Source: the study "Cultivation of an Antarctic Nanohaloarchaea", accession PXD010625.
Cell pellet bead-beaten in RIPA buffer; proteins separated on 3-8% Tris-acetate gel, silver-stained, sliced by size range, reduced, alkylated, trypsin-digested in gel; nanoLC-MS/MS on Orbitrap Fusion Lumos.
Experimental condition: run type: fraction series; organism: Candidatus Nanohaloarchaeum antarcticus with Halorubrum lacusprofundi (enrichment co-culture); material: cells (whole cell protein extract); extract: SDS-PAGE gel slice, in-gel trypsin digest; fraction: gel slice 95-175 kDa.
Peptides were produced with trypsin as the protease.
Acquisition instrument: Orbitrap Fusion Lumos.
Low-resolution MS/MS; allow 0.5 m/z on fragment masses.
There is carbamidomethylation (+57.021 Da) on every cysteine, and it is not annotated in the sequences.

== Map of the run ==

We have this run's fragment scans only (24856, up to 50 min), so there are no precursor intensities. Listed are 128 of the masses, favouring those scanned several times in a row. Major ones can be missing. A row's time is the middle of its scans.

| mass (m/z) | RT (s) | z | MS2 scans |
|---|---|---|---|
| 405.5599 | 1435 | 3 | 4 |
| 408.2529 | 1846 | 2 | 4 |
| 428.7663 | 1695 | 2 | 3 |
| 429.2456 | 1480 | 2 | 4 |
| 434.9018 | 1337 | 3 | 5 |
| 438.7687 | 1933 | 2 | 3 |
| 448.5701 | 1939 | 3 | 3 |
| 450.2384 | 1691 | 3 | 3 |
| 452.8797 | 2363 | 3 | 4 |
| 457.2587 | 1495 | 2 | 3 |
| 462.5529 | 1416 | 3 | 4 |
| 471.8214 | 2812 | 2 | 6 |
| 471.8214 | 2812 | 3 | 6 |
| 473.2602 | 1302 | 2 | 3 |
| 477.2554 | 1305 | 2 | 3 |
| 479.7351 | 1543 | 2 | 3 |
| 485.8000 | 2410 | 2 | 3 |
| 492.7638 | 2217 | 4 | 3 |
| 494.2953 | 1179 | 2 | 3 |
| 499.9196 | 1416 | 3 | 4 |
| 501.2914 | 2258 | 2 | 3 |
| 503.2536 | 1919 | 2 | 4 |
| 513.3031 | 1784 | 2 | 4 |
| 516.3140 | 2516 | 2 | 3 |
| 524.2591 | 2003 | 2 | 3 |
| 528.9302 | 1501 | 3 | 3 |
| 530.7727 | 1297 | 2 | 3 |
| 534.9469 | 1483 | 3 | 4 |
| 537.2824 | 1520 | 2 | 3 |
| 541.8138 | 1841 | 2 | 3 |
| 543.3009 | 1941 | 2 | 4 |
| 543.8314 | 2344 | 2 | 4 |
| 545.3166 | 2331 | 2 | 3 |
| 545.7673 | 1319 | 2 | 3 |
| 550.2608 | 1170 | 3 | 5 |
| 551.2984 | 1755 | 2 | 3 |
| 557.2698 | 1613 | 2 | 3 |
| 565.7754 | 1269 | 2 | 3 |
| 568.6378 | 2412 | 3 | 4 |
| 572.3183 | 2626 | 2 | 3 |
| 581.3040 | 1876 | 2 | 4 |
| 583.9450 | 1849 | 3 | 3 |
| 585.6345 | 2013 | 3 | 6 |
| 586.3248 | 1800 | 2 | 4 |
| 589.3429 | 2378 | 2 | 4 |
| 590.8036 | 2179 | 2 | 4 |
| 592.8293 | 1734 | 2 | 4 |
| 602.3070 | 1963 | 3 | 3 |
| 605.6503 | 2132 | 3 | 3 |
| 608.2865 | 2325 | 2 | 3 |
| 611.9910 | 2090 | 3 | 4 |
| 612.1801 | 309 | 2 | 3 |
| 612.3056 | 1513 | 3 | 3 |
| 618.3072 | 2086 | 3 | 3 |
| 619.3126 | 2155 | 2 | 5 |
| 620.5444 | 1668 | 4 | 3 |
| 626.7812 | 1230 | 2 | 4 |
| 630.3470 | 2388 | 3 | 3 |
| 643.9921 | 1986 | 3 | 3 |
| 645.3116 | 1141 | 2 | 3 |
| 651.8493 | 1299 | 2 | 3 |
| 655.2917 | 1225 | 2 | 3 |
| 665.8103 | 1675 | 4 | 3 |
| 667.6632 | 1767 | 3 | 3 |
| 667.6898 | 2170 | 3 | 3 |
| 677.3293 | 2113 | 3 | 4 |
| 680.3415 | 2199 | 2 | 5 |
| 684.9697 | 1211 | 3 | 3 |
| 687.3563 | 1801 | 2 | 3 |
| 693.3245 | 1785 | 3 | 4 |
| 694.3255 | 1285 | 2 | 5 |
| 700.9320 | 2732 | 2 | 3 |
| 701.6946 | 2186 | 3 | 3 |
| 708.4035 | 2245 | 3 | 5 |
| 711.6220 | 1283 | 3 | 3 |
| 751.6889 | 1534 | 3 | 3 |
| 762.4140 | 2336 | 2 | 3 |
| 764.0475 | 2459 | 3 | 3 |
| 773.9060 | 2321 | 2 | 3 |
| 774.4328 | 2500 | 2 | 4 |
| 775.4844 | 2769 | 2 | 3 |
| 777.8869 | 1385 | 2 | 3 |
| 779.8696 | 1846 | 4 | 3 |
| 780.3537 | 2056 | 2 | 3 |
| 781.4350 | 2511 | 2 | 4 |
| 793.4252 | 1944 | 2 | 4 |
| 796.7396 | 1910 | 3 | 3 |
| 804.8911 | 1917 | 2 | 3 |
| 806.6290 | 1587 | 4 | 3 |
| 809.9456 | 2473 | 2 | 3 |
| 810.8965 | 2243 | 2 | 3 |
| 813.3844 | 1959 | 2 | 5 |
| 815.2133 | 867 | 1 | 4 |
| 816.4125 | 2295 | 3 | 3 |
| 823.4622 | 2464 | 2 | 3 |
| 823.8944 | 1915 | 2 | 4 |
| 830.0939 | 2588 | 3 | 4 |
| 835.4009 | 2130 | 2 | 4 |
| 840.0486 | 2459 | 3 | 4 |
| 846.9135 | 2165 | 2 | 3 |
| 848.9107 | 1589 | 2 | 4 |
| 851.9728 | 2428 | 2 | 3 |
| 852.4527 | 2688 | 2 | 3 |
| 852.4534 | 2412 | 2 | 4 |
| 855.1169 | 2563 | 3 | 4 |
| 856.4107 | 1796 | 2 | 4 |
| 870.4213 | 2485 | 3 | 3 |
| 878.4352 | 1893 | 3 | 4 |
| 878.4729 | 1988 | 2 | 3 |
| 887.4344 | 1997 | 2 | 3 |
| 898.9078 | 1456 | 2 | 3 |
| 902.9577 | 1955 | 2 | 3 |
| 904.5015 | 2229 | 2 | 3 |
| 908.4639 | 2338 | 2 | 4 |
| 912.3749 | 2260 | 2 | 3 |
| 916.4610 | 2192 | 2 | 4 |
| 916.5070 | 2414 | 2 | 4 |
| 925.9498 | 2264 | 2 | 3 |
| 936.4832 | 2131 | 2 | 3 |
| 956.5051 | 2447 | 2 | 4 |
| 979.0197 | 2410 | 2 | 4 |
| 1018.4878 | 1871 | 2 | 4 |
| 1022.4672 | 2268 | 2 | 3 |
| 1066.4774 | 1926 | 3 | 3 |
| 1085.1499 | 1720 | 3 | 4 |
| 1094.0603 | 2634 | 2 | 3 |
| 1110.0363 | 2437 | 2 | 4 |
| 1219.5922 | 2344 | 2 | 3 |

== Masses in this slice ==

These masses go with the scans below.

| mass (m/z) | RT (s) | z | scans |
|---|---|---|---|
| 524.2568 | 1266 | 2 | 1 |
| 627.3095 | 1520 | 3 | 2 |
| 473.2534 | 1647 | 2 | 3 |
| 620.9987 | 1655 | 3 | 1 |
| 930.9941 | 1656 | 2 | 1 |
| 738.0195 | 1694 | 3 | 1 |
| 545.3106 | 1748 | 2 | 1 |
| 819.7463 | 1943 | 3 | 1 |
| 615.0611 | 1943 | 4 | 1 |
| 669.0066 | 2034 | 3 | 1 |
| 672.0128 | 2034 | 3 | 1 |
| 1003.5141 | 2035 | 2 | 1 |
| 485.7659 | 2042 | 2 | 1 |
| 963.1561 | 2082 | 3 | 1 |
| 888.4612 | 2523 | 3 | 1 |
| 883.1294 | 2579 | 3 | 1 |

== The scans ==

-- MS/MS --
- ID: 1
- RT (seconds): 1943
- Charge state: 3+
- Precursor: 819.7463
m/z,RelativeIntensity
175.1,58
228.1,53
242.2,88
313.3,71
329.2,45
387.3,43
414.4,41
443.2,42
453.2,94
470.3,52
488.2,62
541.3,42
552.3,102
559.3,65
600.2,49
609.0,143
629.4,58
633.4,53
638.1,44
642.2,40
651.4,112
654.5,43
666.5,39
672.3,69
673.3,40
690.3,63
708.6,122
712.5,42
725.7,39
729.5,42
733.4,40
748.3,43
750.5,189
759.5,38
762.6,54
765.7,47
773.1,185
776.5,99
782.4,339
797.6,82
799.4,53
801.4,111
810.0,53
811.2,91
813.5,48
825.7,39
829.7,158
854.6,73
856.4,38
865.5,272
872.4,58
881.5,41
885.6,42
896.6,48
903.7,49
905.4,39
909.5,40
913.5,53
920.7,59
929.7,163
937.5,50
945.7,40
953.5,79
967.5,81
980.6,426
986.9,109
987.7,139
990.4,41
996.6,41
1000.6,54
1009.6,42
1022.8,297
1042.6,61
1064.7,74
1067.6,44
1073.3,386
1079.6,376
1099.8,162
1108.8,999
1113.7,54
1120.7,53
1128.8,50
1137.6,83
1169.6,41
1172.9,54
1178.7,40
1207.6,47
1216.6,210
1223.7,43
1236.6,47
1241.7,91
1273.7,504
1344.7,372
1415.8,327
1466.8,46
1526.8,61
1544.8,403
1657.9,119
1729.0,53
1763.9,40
Rank 1: LKATADEAIEAAGHVDDVVVYDR
Probability: 0.99
Alternative assignments: none in contention
Annotation: y1 175.1; b2 242.2; b3 313.3; b4 414.4; y3 453.2; y4 552.3; y10++ 609.0; y5-H2O 633.4; y5 651.4; y13++ 708.6; b7-NH3 712.5; b7 729.5; y6 750.5; y14++ 773.1; y22-H2O+++ or y22-NH3+++ 776.5; y22+++ or b8-H2O 782.4; y15++ 829.7; b17++ 854.6; y7 865.5; a9 885.6; b9-NH3 896.6; b9 913.5; y17++ 929.7; b19++ 953.5; y8 980.6; y18++ 986.9; y19++ 1022.8; b10 1042.6; y20++ 1073.3; y9 1079.6; y21-H2O++ 1099.8; y21++ 1108.8; b11 1113.7; y22++ 1172.9; y10 1216.6; b13-H2O 1223.7; b13 1241.7; y11 1273.7; y12 1344.7; y13 1415.8; y14 1544.8; y15 1657.9; y16 1729.0

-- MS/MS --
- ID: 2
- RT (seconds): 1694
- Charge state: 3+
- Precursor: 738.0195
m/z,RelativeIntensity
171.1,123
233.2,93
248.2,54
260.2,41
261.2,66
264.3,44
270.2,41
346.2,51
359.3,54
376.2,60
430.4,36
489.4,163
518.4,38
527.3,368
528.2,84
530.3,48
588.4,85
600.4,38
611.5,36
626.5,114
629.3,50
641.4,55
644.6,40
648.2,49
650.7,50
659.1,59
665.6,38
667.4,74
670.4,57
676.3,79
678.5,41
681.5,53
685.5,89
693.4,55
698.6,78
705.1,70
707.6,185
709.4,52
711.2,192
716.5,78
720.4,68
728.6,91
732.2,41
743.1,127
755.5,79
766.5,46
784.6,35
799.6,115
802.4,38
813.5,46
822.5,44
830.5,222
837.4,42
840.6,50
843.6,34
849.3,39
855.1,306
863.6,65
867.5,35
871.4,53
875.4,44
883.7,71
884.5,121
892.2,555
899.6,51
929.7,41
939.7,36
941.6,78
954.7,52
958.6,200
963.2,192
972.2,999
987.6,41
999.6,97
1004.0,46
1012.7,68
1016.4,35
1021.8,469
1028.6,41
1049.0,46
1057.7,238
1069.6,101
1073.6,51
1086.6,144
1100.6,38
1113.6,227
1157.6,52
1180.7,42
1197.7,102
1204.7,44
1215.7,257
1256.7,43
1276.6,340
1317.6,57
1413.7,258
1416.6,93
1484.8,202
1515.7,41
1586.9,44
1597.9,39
Rank 1: VAVCGQIAHYNDEEVPTGPR
Probability: 0.99
Alternative assignments: none in contention
Annotation: b2 171.1; b3 270.2; y5 527.3; y5 M+1 528.2; y6 626.5; y12++ 707.6; y13++ 743.1; y7 755.5; y14++ 799.6; b15++ 843.6; y15++ 863.6; y8-NH3 867.5; y8 884.5; y16++ or b16++ 892.2; y17++ 972.2; y9 999.6; y18++ 1021.8; y10 1113.6; y11 1276.6; y12 1413.7; y13 1484.8; b14 1586.9; y14 1597.9

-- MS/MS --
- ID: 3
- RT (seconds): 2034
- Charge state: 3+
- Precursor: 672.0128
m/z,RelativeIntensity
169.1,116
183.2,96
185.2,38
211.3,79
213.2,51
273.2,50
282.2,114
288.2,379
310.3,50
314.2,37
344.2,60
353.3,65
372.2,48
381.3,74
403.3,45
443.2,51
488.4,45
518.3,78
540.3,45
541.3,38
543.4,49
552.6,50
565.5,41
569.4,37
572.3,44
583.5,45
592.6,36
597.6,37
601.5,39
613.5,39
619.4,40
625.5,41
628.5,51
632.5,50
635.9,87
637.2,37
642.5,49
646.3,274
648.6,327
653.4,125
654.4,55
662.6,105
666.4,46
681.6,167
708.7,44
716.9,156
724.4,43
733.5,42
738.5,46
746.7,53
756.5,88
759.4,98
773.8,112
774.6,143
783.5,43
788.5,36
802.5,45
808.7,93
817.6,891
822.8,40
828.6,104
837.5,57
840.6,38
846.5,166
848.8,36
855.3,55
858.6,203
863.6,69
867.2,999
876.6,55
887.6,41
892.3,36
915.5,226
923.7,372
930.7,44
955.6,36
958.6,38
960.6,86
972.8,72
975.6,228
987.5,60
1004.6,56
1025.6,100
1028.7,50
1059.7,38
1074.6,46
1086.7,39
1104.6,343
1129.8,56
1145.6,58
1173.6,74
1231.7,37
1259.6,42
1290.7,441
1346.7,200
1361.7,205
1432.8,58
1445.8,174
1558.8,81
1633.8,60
Rank 1: APIVSNAAWEESLKDDIR
Probability: 0.99
Alternative assignments: none in contention
Annotation: b2 169.1; b3 282.2; y2 288.2; a4 353.3; b4 381.3; y3 403.3; y8++ 488.4; y4 518.3; y5 646.3; y17+++ 648.6; b7 653.4; b7 M+1 654.4; y11++ 681.6; y12++ 716.9; b8 724.4; y6 759.4; y13++ 773.8; y14++ 817.6; y7-H2O 828.6; y7 846.5; y15++ 867.2; y16++ 923.7; y8 975.6; y9 1104.6; y10 1290.7; y11 1361.7; y12 1432.8; y14 1633.8

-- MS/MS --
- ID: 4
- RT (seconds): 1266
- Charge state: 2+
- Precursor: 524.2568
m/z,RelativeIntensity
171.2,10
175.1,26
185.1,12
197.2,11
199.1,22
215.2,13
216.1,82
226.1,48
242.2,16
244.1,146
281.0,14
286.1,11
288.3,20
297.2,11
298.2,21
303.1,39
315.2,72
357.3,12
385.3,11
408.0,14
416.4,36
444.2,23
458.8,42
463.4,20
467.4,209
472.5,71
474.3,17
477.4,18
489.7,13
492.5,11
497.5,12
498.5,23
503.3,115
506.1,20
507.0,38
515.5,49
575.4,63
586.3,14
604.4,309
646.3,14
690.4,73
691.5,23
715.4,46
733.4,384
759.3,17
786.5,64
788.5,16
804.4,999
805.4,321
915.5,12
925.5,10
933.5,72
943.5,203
Rank 1: NEAETSIQR
Probability: 0.99
Alternative assignments: none in contention
Annotation: y1 175.1; a2 216.1; b2-H2O 226.1; b2 244.1; b3-NH3 298.2; y2 303.1; b3 315.2; y3 416.4; b4 444.2; y8++ 467.4; y4 503.3; p-H2O++ 515.5; y5 604.4; y6-H2O 715.4; y6 733.4; y7-H2O 786.5; y7 804.4; y7 M+1 805.4; y8 933.5

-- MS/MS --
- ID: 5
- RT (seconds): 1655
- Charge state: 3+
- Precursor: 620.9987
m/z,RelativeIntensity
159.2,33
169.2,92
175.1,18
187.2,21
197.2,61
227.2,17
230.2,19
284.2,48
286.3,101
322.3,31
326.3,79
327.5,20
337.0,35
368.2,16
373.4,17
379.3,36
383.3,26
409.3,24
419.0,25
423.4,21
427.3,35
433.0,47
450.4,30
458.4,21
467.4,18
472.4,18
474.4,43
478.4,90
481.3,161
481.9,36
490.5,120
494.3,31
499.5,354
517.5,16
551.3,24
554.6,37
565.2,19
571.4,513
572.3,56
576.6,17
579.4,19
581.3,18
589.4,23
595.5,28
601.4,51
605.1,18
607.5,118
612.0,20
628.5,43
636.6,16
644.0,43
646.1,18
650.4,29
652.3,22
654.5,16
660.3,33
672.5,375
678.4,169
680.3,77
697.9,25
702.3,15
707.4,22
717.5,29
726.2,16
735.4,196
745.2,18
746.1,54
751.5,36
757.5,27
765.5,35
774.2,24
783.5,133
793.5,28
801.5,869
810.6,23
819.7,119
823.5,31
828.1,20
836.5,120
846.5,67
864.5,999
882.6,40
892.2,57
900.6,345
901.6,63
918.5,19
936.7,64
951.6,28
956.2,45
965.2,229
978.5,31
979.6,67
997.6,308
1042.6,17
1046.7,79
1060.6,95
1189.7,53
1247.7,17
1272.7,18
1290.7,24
Rank 1: LAHGVEAGEPVETPTVVR
Probability: 0.99
Alternative assignments: none in contention
Annotation: y3++ 187.2; y5++ 286.3; b3 322.3; b4 379.3; b9++ 433.0; a5 450.4; y4 474.4; b5 478.4; b10++ 481.3; y9-H2O++ 490.5; y9++ 499.5; y5 571.4; y5 M+1 572.3; b6-H2O 589.4; b12++ 595.5; b6 607.5; a7 650.4; y6 672.5; b7 678.4; a8 707.4; b8-H2O 717.5; b8 735.4; y7-H2O 783.5; y7 801.5; a9 836.5; b9-H2O 846.5; b9 864.5; y8-H2O 882.6; y8 900.6; y8 M+1 901.6; y9-H2O 979.6; y9 997.6; b11 1060.6; b12 1189.7; b13 1290.7

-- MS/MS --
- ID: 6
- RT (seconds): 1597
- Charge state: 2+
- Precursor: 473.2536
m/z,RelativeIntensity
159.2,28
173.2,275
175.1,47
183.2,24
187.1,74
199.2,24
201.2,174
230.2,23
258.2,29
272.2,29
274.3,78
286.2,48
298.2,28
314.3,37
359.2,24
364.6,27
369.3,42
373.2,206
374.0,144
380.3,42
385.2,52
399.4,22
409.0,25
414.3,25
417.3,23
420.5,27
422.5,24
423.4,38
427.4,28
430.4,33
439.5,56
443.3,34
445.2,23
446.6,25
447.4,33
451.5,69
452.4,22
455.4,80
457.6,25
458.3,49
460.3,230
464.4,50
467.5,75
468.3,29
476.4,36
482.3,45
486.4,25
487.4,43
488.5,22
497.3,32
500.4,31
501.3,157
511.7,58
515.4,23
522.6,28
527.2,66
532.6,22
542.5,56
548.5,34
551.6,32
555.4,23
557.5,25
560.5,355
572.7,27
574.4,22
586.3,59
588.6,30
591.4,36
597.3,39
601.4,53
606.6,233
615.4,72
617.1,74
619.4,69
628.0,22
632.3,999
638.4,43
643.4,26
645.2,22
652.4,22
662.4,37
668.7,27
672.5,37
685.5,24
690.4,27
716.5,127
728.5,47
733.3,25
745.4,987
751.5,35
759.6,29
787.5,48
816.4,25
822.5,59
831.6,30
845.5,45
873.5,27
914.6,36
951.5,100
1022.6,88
Rank 1: AELATEGVR
Probability: 0.85
Alternative assignments: none in contention
Annotation: a2 173.2; y1 175.1; b2-H2O 183.2; b2 201.2; y2 274.3; y7++ 373.2; b4 385.2; y4 460.3; b5 486.4; b6-H2O 597.3; y6 632.3; b7 672.5; y7-NH3 728.5; y7 745.4

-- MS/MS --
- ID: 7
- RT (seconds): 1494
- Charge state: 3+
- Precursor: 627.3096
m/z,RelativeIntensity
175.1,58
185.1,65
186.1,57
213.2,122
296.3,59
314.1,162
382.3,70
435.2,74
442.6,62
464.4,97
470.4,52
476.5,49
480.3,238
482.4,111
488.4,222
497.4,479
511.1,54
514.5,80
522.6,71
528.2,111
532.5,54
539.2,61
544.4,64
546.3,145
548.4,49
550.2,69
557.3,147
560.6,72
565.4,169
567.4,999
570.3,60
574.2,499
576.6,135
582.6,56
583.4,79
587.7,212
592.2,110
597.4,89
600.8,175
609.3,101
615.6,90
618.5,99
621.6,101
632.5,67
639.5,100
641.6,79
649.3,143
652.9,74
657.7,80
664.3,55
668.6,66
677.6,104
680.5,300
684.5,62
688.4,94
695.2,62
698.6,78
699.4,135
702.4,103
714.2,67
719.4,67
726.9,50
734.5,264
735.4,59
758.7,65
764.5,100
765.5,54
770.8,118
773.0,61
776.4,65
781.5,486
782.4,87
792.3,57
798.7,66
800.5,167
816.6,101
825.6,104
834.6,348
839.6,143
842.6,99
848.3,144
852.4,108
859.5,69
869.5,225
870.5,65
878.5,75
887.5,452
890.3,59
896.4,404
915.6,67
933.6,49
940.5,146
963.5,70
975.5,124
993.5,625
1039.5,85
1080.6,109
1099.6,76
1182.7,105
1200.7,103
Rank 1: GQGVKNDTSPDTISYAAR
Probability: 0.99
Alternative assignments: none in contention
Annotation: y1 175.1; b5 470.4; y4 480.3; y9-H2O++ 488.4; y9++ 497.4; y5 567.4; b12++ 600.8; p-H2O+++ 621.6; b13++ 657.7; y6 680.5; b7 699.4; y7-NH3 764.5; y7-NH3 M+1 765.5; y7 781.5; b8 800.5; y16++ 848.3; b9-H2O 869.5; y8-H2O 878.5; b9 887.5; y8 896.4; y9-H2O 975.5; y9 993.5; y10 1080.6; b11 1099.6; b12 1200.7

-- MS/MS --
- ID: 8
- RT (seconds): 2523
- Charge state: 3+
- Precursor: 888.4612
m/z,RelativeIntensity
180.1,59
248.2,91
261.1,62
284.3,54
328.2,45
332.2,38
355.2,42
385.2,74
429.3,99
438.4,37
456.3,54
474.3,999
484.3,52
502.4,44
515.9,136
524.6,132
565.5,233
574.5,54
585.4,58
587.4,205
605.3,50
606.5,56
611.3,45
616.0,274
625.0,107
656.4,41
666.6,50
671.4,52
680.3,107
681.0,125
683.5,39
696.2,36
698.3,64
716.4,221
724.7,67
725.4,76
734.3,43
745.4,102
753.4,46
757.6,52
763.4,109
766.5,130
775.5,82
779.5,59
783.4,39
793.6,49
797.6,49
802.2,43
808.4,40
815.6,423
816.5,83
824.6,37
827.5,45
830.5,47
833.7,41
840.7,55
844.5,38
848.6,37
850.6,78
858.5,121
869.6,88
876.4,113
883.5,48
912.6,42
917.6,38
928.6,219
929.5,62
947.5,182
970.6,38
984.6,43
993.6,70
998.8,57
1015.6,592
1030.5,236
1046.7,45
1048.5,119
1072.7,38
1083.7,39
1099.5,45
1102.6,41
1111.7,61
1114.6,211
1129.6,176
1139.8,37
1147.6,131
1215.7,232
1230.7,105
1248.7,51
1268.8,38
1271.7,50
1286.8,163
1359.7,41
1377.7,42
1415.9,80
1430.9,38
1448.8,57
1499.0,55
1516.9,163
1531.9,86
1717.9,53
Rank 1: LM[+15.9949]AGSEGTLATVTEATVSLVEIPETK
Probability: 0.99
Alternative assignments: none in contention
Annotation: y2 248.2; b2 261.1; b3 332.2; y4-H2O 456.3; y4 474.3; y5 587.4; b6 605.3; b13-H2O++ 616.0; b13++ 625.0; b14-H2O++ 680.3; y6-H2O 698.3; y6 716.4; b8-H2O 745.4; b8 763.4; b16-H2O++ 766.5; b16++ 775.5; y7-H2O 797.6; y7 815.6; y7 M+1 816.5; b9-H2O 858.5; b9 876.4; y8 928.6; b10 947.5; y9 1015.6; b11 1048.5; y10 1114.6; b12 1147.6; y11 1215.7; b13-H2O 1230.7; b13 1248.7; y12-H2O 1268.8; y12 1286.8; b14-H2O 1359.7; b14 1377.7; y13 1415.9; b15 1448.8; y14 1516.9; b16-H2O 1531.9; b18-H2O 1717.9

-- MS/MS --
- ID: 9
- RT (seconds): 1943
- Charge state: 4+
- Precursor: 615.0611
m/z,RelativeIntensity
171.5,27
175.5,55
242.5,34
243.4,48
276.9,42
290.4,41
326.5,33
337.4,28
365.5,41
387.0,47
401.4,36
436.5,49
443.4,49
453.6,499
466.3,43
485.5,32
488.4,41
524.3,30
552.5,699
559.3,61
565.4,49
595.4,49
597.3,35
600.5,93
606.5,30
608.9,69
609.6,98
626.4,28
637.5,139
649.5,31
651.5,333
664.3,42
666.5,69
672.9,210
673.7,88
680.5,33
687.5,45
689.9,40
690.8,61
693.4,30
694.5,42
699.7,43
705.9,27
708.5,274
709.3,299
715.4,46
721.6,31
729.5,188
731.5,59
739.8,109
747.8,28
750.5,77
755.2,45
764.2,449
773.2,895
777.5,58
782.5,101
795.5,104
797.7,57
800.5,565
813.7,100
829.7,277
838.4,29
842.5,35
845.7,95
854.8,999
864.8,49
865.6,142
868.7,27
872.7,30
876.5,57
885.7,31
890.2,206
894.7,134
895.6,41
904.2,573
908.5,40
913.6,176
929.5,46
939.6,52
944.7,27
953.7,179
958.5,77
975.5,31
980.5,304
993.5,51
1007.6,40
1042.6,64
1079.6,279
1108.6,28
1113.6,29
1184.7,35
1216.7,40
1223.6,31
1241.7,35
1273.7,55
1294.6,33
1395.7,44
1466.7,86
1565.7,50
The same neutral mass as scan 1, at another charge and at about the same time. The peaks in common include scan 1's y10, y10++, y11, y13++, y14++, y15++, y17++ and y21++.
Rank 1: LKATADEAIEAAGHVDDVVVYDR
Probability: 0.99
Alternative assignments: none in contention
Annotation: b5 485.5; y4 552.5; b6 600.5; y10++ 608.9; y11++ 637.5; y5 651.5; y12++ 672.9; b14++ 689.9; y13++ 708.5; b7 729.5; b15++ or y21+++ 739.8; y6 750.5; y14-H2O++ 764.2; y14++ 773.2; b8-H2O or y22+++ 782.5; b8 800.5; y15++ 829.7; b17-H2O++ 845.7; b17++ 854.8; y7 865.6; b18++ 904.2; b9 913.6; y17++ 929.5; b19++ 953.7; y8 980.5; b10 1042.6; y9 1079.6; y21++ 1108.6; b11 1113.6; b12 1184.7; y10 1216.7; b13 1241.7; y11 1273.7

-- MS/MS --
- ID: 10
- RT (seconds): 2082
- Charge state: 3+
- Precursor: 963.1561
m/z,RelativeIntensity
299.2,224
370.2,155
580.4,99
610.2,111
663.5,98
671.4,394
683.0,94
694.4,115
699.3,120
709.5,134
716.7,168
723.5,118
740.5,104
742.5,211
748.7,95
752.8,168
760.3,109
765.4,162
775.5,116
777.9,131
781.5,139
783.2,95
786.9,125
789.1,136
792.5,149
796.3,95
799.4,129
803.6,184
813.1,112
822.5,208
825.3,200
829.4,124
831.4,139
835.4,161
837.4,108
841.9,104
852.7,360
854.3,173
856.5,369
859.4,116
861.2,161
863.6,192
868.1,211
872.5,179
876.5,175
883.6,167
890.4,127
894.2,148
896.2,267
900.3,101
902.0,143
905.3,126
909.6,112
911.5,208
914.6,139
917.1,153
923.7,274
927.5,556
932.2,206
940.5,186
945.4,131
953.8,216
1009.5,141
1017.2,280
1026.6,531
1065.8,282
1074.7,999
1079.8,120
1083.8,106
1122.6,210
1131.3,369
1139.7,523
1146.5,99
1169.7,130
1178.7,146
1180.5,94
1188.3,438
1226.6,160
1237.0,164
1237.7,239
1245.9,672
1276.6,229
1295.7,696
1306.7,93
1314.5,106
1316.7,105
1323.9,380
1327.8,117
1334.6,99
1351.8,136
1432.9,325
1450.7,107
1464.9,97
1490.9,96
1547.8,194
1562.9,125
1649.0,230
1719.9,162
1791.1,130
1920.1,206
Rank 1: AGIGVDNIDIEAATDHGVIVANAPEGNVR
Probability: 0.99
Alternative assignments: none in contention
Annotation: b4 299.2; y6 671.4; b8 740.5; y7 742.5; y8 856.5; y18++ 896.2; y9 927.5; a10 940.5; y10-NH3 1009.5; y20++ 1017.2; y10 1026.6; y21++ 1074.7; y22++ 1131.3; y11 1139.7; y23++ 1188.3; y24++ 1245.9; y13 1295.7; y26++ 1323.9; y14 1432.9; y15 1547.8; y16 1649.0; y17 1719.9; y18 1791.1; y19 1920.1

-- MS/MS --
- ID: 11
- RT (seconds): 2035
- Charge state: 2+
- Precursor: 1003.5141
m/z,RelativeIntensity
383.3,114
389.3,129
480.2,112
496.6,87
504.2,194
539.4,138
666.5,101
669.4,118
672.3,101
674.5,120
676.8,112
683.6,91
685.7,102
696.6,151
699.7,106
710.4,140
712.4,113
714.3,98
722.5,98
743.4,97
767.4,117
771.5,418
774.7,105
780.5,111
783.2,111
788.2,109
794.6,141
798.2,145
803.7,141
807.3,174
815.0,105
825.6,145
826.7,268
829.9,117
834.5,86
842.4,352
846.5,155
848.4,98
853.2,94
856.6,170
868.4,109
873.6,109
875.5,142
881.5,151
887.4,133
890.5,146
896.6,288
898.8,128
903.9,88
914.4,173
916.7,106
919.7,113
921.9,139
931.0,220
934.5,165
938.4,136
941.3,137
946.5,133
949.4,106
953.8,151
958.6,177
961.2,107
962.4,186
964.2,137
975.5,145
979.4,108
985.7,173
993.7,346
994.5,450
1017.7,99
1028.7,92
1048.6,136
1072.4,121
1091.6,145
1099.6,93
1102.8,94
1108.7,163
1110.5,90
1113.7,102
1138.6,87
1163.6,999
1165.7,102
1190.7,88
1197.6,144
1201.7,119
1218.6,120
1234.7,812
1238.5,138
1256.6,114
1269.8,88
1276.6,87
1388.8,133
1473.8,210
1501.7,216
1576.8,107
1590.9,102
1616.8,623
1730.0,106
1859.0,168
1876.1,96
Rank 1: MGTAFLDRGVDAPGIDLEK with an M+1 precursor
Probability: 0.90
Alternative assignments: none in contention
Annotation: y3 389.3; y4 504.2; y6 674.5; y7 771.5; y8 842.4; b8-NH3 875.5; p-H2O++ 994.5; b10 1048.6; y11 1113.7; b11 1163.6; b12 1234.7; y12 1269.8; b14 1388.8; a15 1473.8; b15 1501.7; b16 1616.8; b17 1730.0; b18 1859.0

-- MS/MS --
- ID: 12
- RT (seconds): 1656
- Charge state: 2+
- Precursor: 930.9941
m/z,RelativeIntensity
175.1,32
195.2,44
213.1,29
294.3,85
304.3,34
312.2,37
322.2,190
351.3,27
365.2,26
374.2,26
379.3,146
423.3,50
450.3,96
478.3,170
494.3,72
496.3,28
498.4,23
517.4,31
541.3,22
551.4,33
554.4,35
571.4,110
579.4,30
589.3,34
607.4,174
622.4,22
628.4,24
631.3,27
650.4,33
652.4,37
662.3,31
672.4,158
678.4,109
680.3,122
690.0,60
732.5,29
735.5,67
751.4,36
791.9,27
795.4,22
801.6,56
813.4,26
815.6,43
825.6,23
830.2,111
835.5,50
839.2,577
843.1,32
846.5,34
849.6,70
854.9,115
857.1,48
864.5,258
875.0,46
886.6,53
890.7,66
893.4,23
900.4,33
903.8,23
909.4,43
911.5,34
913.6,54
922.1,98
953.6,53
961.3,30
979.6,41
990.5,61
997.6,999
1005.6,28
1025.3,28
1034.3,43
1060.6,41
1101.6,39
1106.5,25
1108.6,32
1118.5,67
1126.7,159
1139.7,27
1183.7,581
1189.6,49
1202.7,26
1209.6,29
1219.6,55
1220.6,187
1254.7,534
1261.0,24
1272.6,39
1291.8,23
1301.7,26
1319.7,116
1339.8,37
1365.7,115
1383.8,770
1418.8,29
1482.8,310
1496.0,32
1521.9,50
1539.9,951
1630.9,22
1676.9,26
Same neutral mass as scan 5, at another charge and at about the same time. Recurring here: scan 5's b9, b11, b12, y5, y6, y7, y8 and y9.
Rank 1: LAHGVEAGEPVETPTVVR
Probability: 0.99
Alternative assignments: none in contention
Annotation: y1 175.1; a3 294.3; b3-H2O 304.3; b3 322.2; a4 351.3; b4 379.3; a5 450.3; b5 478.3; y5-NH3 554.4; y5 571.4; a6 579.4; b6-H2O 589.3; b6 607.4; a7 650.4; y6 672.4; b7 678.4; b8 735.5; y7 801.6; y16-H2O++ 830.2; y16++ 839.2; b9-H2O 846.5; b9 864.5; y8 900.4; p-H2O++ 922.1; y9-H2O 979.6; y9 997.6; b11 1060.6; y10-H2O 1108.6; y10 1126.7; y11 1183.7; b12 1189.6; y12 1254.7; b13-H2O 1272.6; y13-H2O 1365.7; y13 1383.8; y14 1482.8; y15 1539.9; y16 1676.9

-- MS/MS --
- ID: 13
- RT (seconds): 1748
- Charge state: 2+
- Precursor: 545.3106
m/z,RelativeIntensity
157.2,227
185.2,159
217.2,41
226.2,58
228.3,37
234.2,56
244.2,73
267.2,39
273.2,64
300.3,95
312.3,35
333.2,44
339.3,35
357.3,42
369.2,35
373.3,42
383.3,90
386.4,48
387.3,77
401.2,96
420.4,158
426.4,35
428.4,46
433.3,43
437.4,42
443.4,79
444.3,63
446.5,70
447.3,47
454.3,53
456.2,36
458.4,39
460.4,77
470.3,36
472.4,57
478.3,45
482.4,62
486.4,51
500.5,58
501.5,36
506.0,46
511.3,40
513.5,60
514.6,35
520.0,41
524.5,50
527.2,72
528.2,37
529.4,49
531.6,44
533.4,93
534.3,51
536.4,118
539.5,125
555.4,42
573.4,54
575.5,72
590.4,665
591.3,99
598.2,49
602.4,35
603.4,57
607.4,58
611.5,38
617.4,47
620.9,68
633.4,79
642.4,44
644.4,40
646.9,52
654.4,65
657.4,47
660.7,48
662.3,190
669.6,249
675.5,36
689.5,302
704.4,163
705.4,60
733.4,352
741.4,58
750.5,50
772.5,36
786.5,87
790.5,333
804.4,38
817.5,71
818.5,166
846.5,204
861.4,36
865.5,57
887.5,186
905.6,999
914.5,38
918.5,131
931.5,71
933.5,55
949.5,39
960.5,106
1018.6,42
Rank 1: ALDTVGISVSK
Probability: 0.99
Alternative assignments: none in contention
Annotation: a2 157.2; b2 185.2; y2-NH3 217.2; y2 234.2; b3 300.3; y3 333.2; a4 373.3; b4-H2O 383.3; b4 401.2; y4 420.4; b5-H2O 482.4; y5 533.4; p-H2O++ 536.4; y6-NH3 573.4; y6 590.4; y6 M+1 591.3; y7 689.5; y8 790.5; y9-H2O 887.5; y9 905.6; y10 1018.6

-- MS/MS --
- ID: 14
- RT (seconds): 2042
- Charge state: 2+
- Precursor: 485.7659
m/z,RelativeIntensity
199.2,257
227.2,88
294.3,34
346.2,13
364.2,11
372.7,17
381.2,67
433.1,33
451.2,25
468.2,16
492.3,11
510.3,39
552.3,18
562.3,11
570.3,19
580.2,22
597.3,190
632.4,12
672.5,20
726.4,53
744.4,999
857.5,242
Rank 1: LLFSESFK
Probability: 0.99
Alternative assignments: none in contention
Annotation: a2 199.2; b2 227.2; y2 294.3; y3 381.2; y4-H2O 492.3; y4 510.3; y5-NH3 580.2; y5 597.3; y6-H2O 726.4; y6 744.4; y7 857.5

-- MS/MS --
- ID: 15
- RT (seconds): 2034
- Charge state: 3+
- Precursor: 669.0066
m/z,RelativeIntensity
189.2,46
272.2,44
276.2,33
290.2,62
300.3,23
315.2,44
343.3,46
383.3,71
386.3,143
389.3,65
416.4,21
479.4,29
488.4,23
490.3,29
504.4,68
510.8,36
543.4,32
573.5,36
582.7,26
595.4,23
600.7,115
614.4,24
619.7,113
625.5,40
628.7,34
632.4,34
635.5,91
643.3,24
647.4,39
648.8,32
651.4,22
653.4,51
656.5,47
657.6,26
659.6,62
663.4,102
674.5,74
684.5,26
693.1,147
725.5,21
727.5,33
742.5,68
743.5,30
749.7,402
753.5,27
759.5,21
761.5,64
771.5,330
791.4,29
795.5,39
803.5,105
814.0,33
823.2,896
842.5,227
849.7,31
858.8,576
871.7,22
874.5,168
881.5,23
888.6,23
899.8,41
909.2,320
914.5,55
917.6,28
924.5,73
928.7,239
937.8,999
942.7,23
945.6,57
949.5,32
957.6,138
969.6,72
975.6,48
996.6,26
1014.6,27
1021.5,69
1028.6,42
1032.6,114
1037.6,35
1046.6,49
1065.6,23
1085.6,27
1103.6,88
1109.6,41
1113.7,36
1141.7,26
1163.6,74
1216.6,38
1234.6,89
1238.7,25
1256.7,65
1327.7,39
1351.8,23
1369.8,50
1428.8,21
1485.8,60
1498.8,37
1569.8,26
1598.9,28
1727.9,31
Rank 1: MGTAFLDRGVDAPGIDLEK
Probability: 0.99
Alternative assignments: none in contention
Annotation: b2 189.2; b3-H2O 272.2; y2 276.2; b3 290.2; b4-H2O 343.3; y7++ 386.3; y3 389.3; y9++ 479.4; b5-H2O 490.3; y4 504.4; y17-H2O+++ or y17-NH3+++ 600.7; y18-H2O+++ or y18-NH3+++ 619.7; y12++ 635.5; y6-H2O 656.5; y6-H2O M+1 657.6; p-H2O+++ 663.4; y6 674.5; y13++ 693.1; y14++ 749.7; y7-H2O 753.5; y7 771.5; y15++ 823.2; y8 842.5; y16++ 858.8; b8-H2O 874.5; y17++ 909.2; y18-H2O++ 928.7; y18++ 937.8; b9 949.5; y9 957.6; y11 1113.7; b11 1163.6; b12-H2O 1216.6; b12 1234.6

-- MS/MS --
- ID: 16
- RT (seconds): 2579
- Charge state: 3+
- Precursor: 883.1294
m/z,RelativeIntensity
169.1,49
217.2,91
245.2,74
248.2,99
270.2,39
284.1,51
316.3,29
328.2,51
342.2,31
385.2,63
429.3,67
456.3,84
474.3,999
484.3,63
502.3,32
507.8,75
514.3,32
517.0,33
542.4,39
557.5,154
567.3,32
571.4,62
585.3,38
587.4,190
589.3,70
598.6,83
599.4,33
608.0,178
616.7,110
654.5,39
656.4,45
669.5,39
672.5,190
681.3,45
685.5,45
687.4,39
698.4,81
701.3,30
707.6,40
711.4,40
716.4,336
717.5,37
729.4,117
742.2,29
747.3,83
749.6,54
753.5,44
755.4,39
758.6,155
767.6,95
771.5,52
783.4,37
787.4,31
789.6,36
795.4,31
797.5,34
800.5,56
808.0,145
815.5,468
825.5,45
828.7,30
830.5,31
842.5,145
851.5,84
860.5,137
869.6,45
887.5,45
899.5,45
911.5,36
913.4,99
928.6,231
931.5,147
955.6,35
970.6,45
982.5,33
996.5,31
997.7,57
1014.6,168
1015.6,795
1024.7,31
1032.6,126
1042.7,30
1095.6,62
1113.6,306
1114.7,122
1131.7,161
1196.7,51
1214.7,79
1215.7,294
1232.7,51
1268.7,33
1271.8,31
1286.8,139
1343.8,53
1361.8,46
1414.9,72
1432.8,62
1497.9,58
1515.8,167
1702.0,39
Compared with scan 8, the neutral mass is about 16.00 Da lighter. Recurring here: that scan's y5, y6, y7, y8, y9, y10, y11 and y12. Moved by the same mass: that scan's b2 to 245.2, b3 to 316.3, b6 to 589.3, b8 to 747.3, b9 to 860.5.
Rank 1: LMAGSEGTLATVTEATVSLVEIPETK
Probability: 0.98
Alternative assignments: none in contention
Annotation: a2 217.2; b2 245.2; y2 248.2; b3 316.3; y4-H2O 456.3; y4 474.3; b6-H2O 571.4; y5 587.4; b6 589.3; b13-H2O++ 608.0; b13++ 616.7; b14-H2O++ 672.5; y6-H2O 698.4; y6 716.4; y6 M+1 717.5; b8-H2O 729.4; b8 747.3; b16-H2O++ 758.6; b16++ 767.6; y7-H2O 797.5; b17-H2O++ 808.0; y7 815.5; b9-H2O 842.5; b18-H2O++ 851.5; b9 860.5; y8-NH3 911.5; b10-H2O 913.4; y8 928.6; b10 931.5; y9-H2O 997.7; b11-H2O 1014.6; y9 1015.6; b11 1032.6; b12-H2O 1113.6; y10 1114.7; b12 1131.7; y11 1215.7; b13 1232.7; y12-H2O 1268.7; y12 1286.8; b14 1361.8; b15 1432.8; b16-H2O 1515.8

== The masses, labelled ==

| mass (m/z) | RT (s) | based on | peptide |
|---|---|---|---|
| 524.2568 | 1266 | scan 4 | NEAETSIQR |
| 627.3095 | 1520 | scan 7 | GQGVKNDTSPDTISYAAR |
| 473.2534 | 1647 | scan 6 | AELATEGVR |
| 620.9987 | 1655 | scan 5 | LAHGVEAGEPVETPTVVR |
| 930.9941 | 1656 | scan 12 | LAHGVEAGEPVETPTVVR |
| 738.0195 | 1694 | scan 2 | VAVCGQIAHYNDEEVPTGPR |
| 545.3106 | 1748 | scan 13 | ALDTVGISVSK |
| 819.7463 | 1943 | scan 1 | LKATADEAIEAAGHVDDVVVYDR |
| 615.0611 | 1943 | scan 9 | LKATADEAIEAAGHVDDVVVYDR |
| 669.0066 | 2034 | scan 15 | MGTAFLDRGVDAPGIDLEK |
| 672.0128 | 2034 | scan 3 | APIVSNAAWEESLKDDIR |
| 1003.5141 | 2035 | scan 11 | MGTAFLDRGVDAPGIDLEK with an M+1 precursor |
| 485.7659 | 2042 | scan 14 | LLFSESFK |
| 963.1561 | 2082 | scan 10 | AGIGVDNIDIEAATDHGVIVANAPEGNVR |
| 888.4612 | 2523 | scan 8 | LM[+15.9949]AGSEGTLATVTEATVSLVEIPETK |
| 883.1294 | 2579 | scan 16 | LMAGSEGTLATVTEATVSLVEIPETK |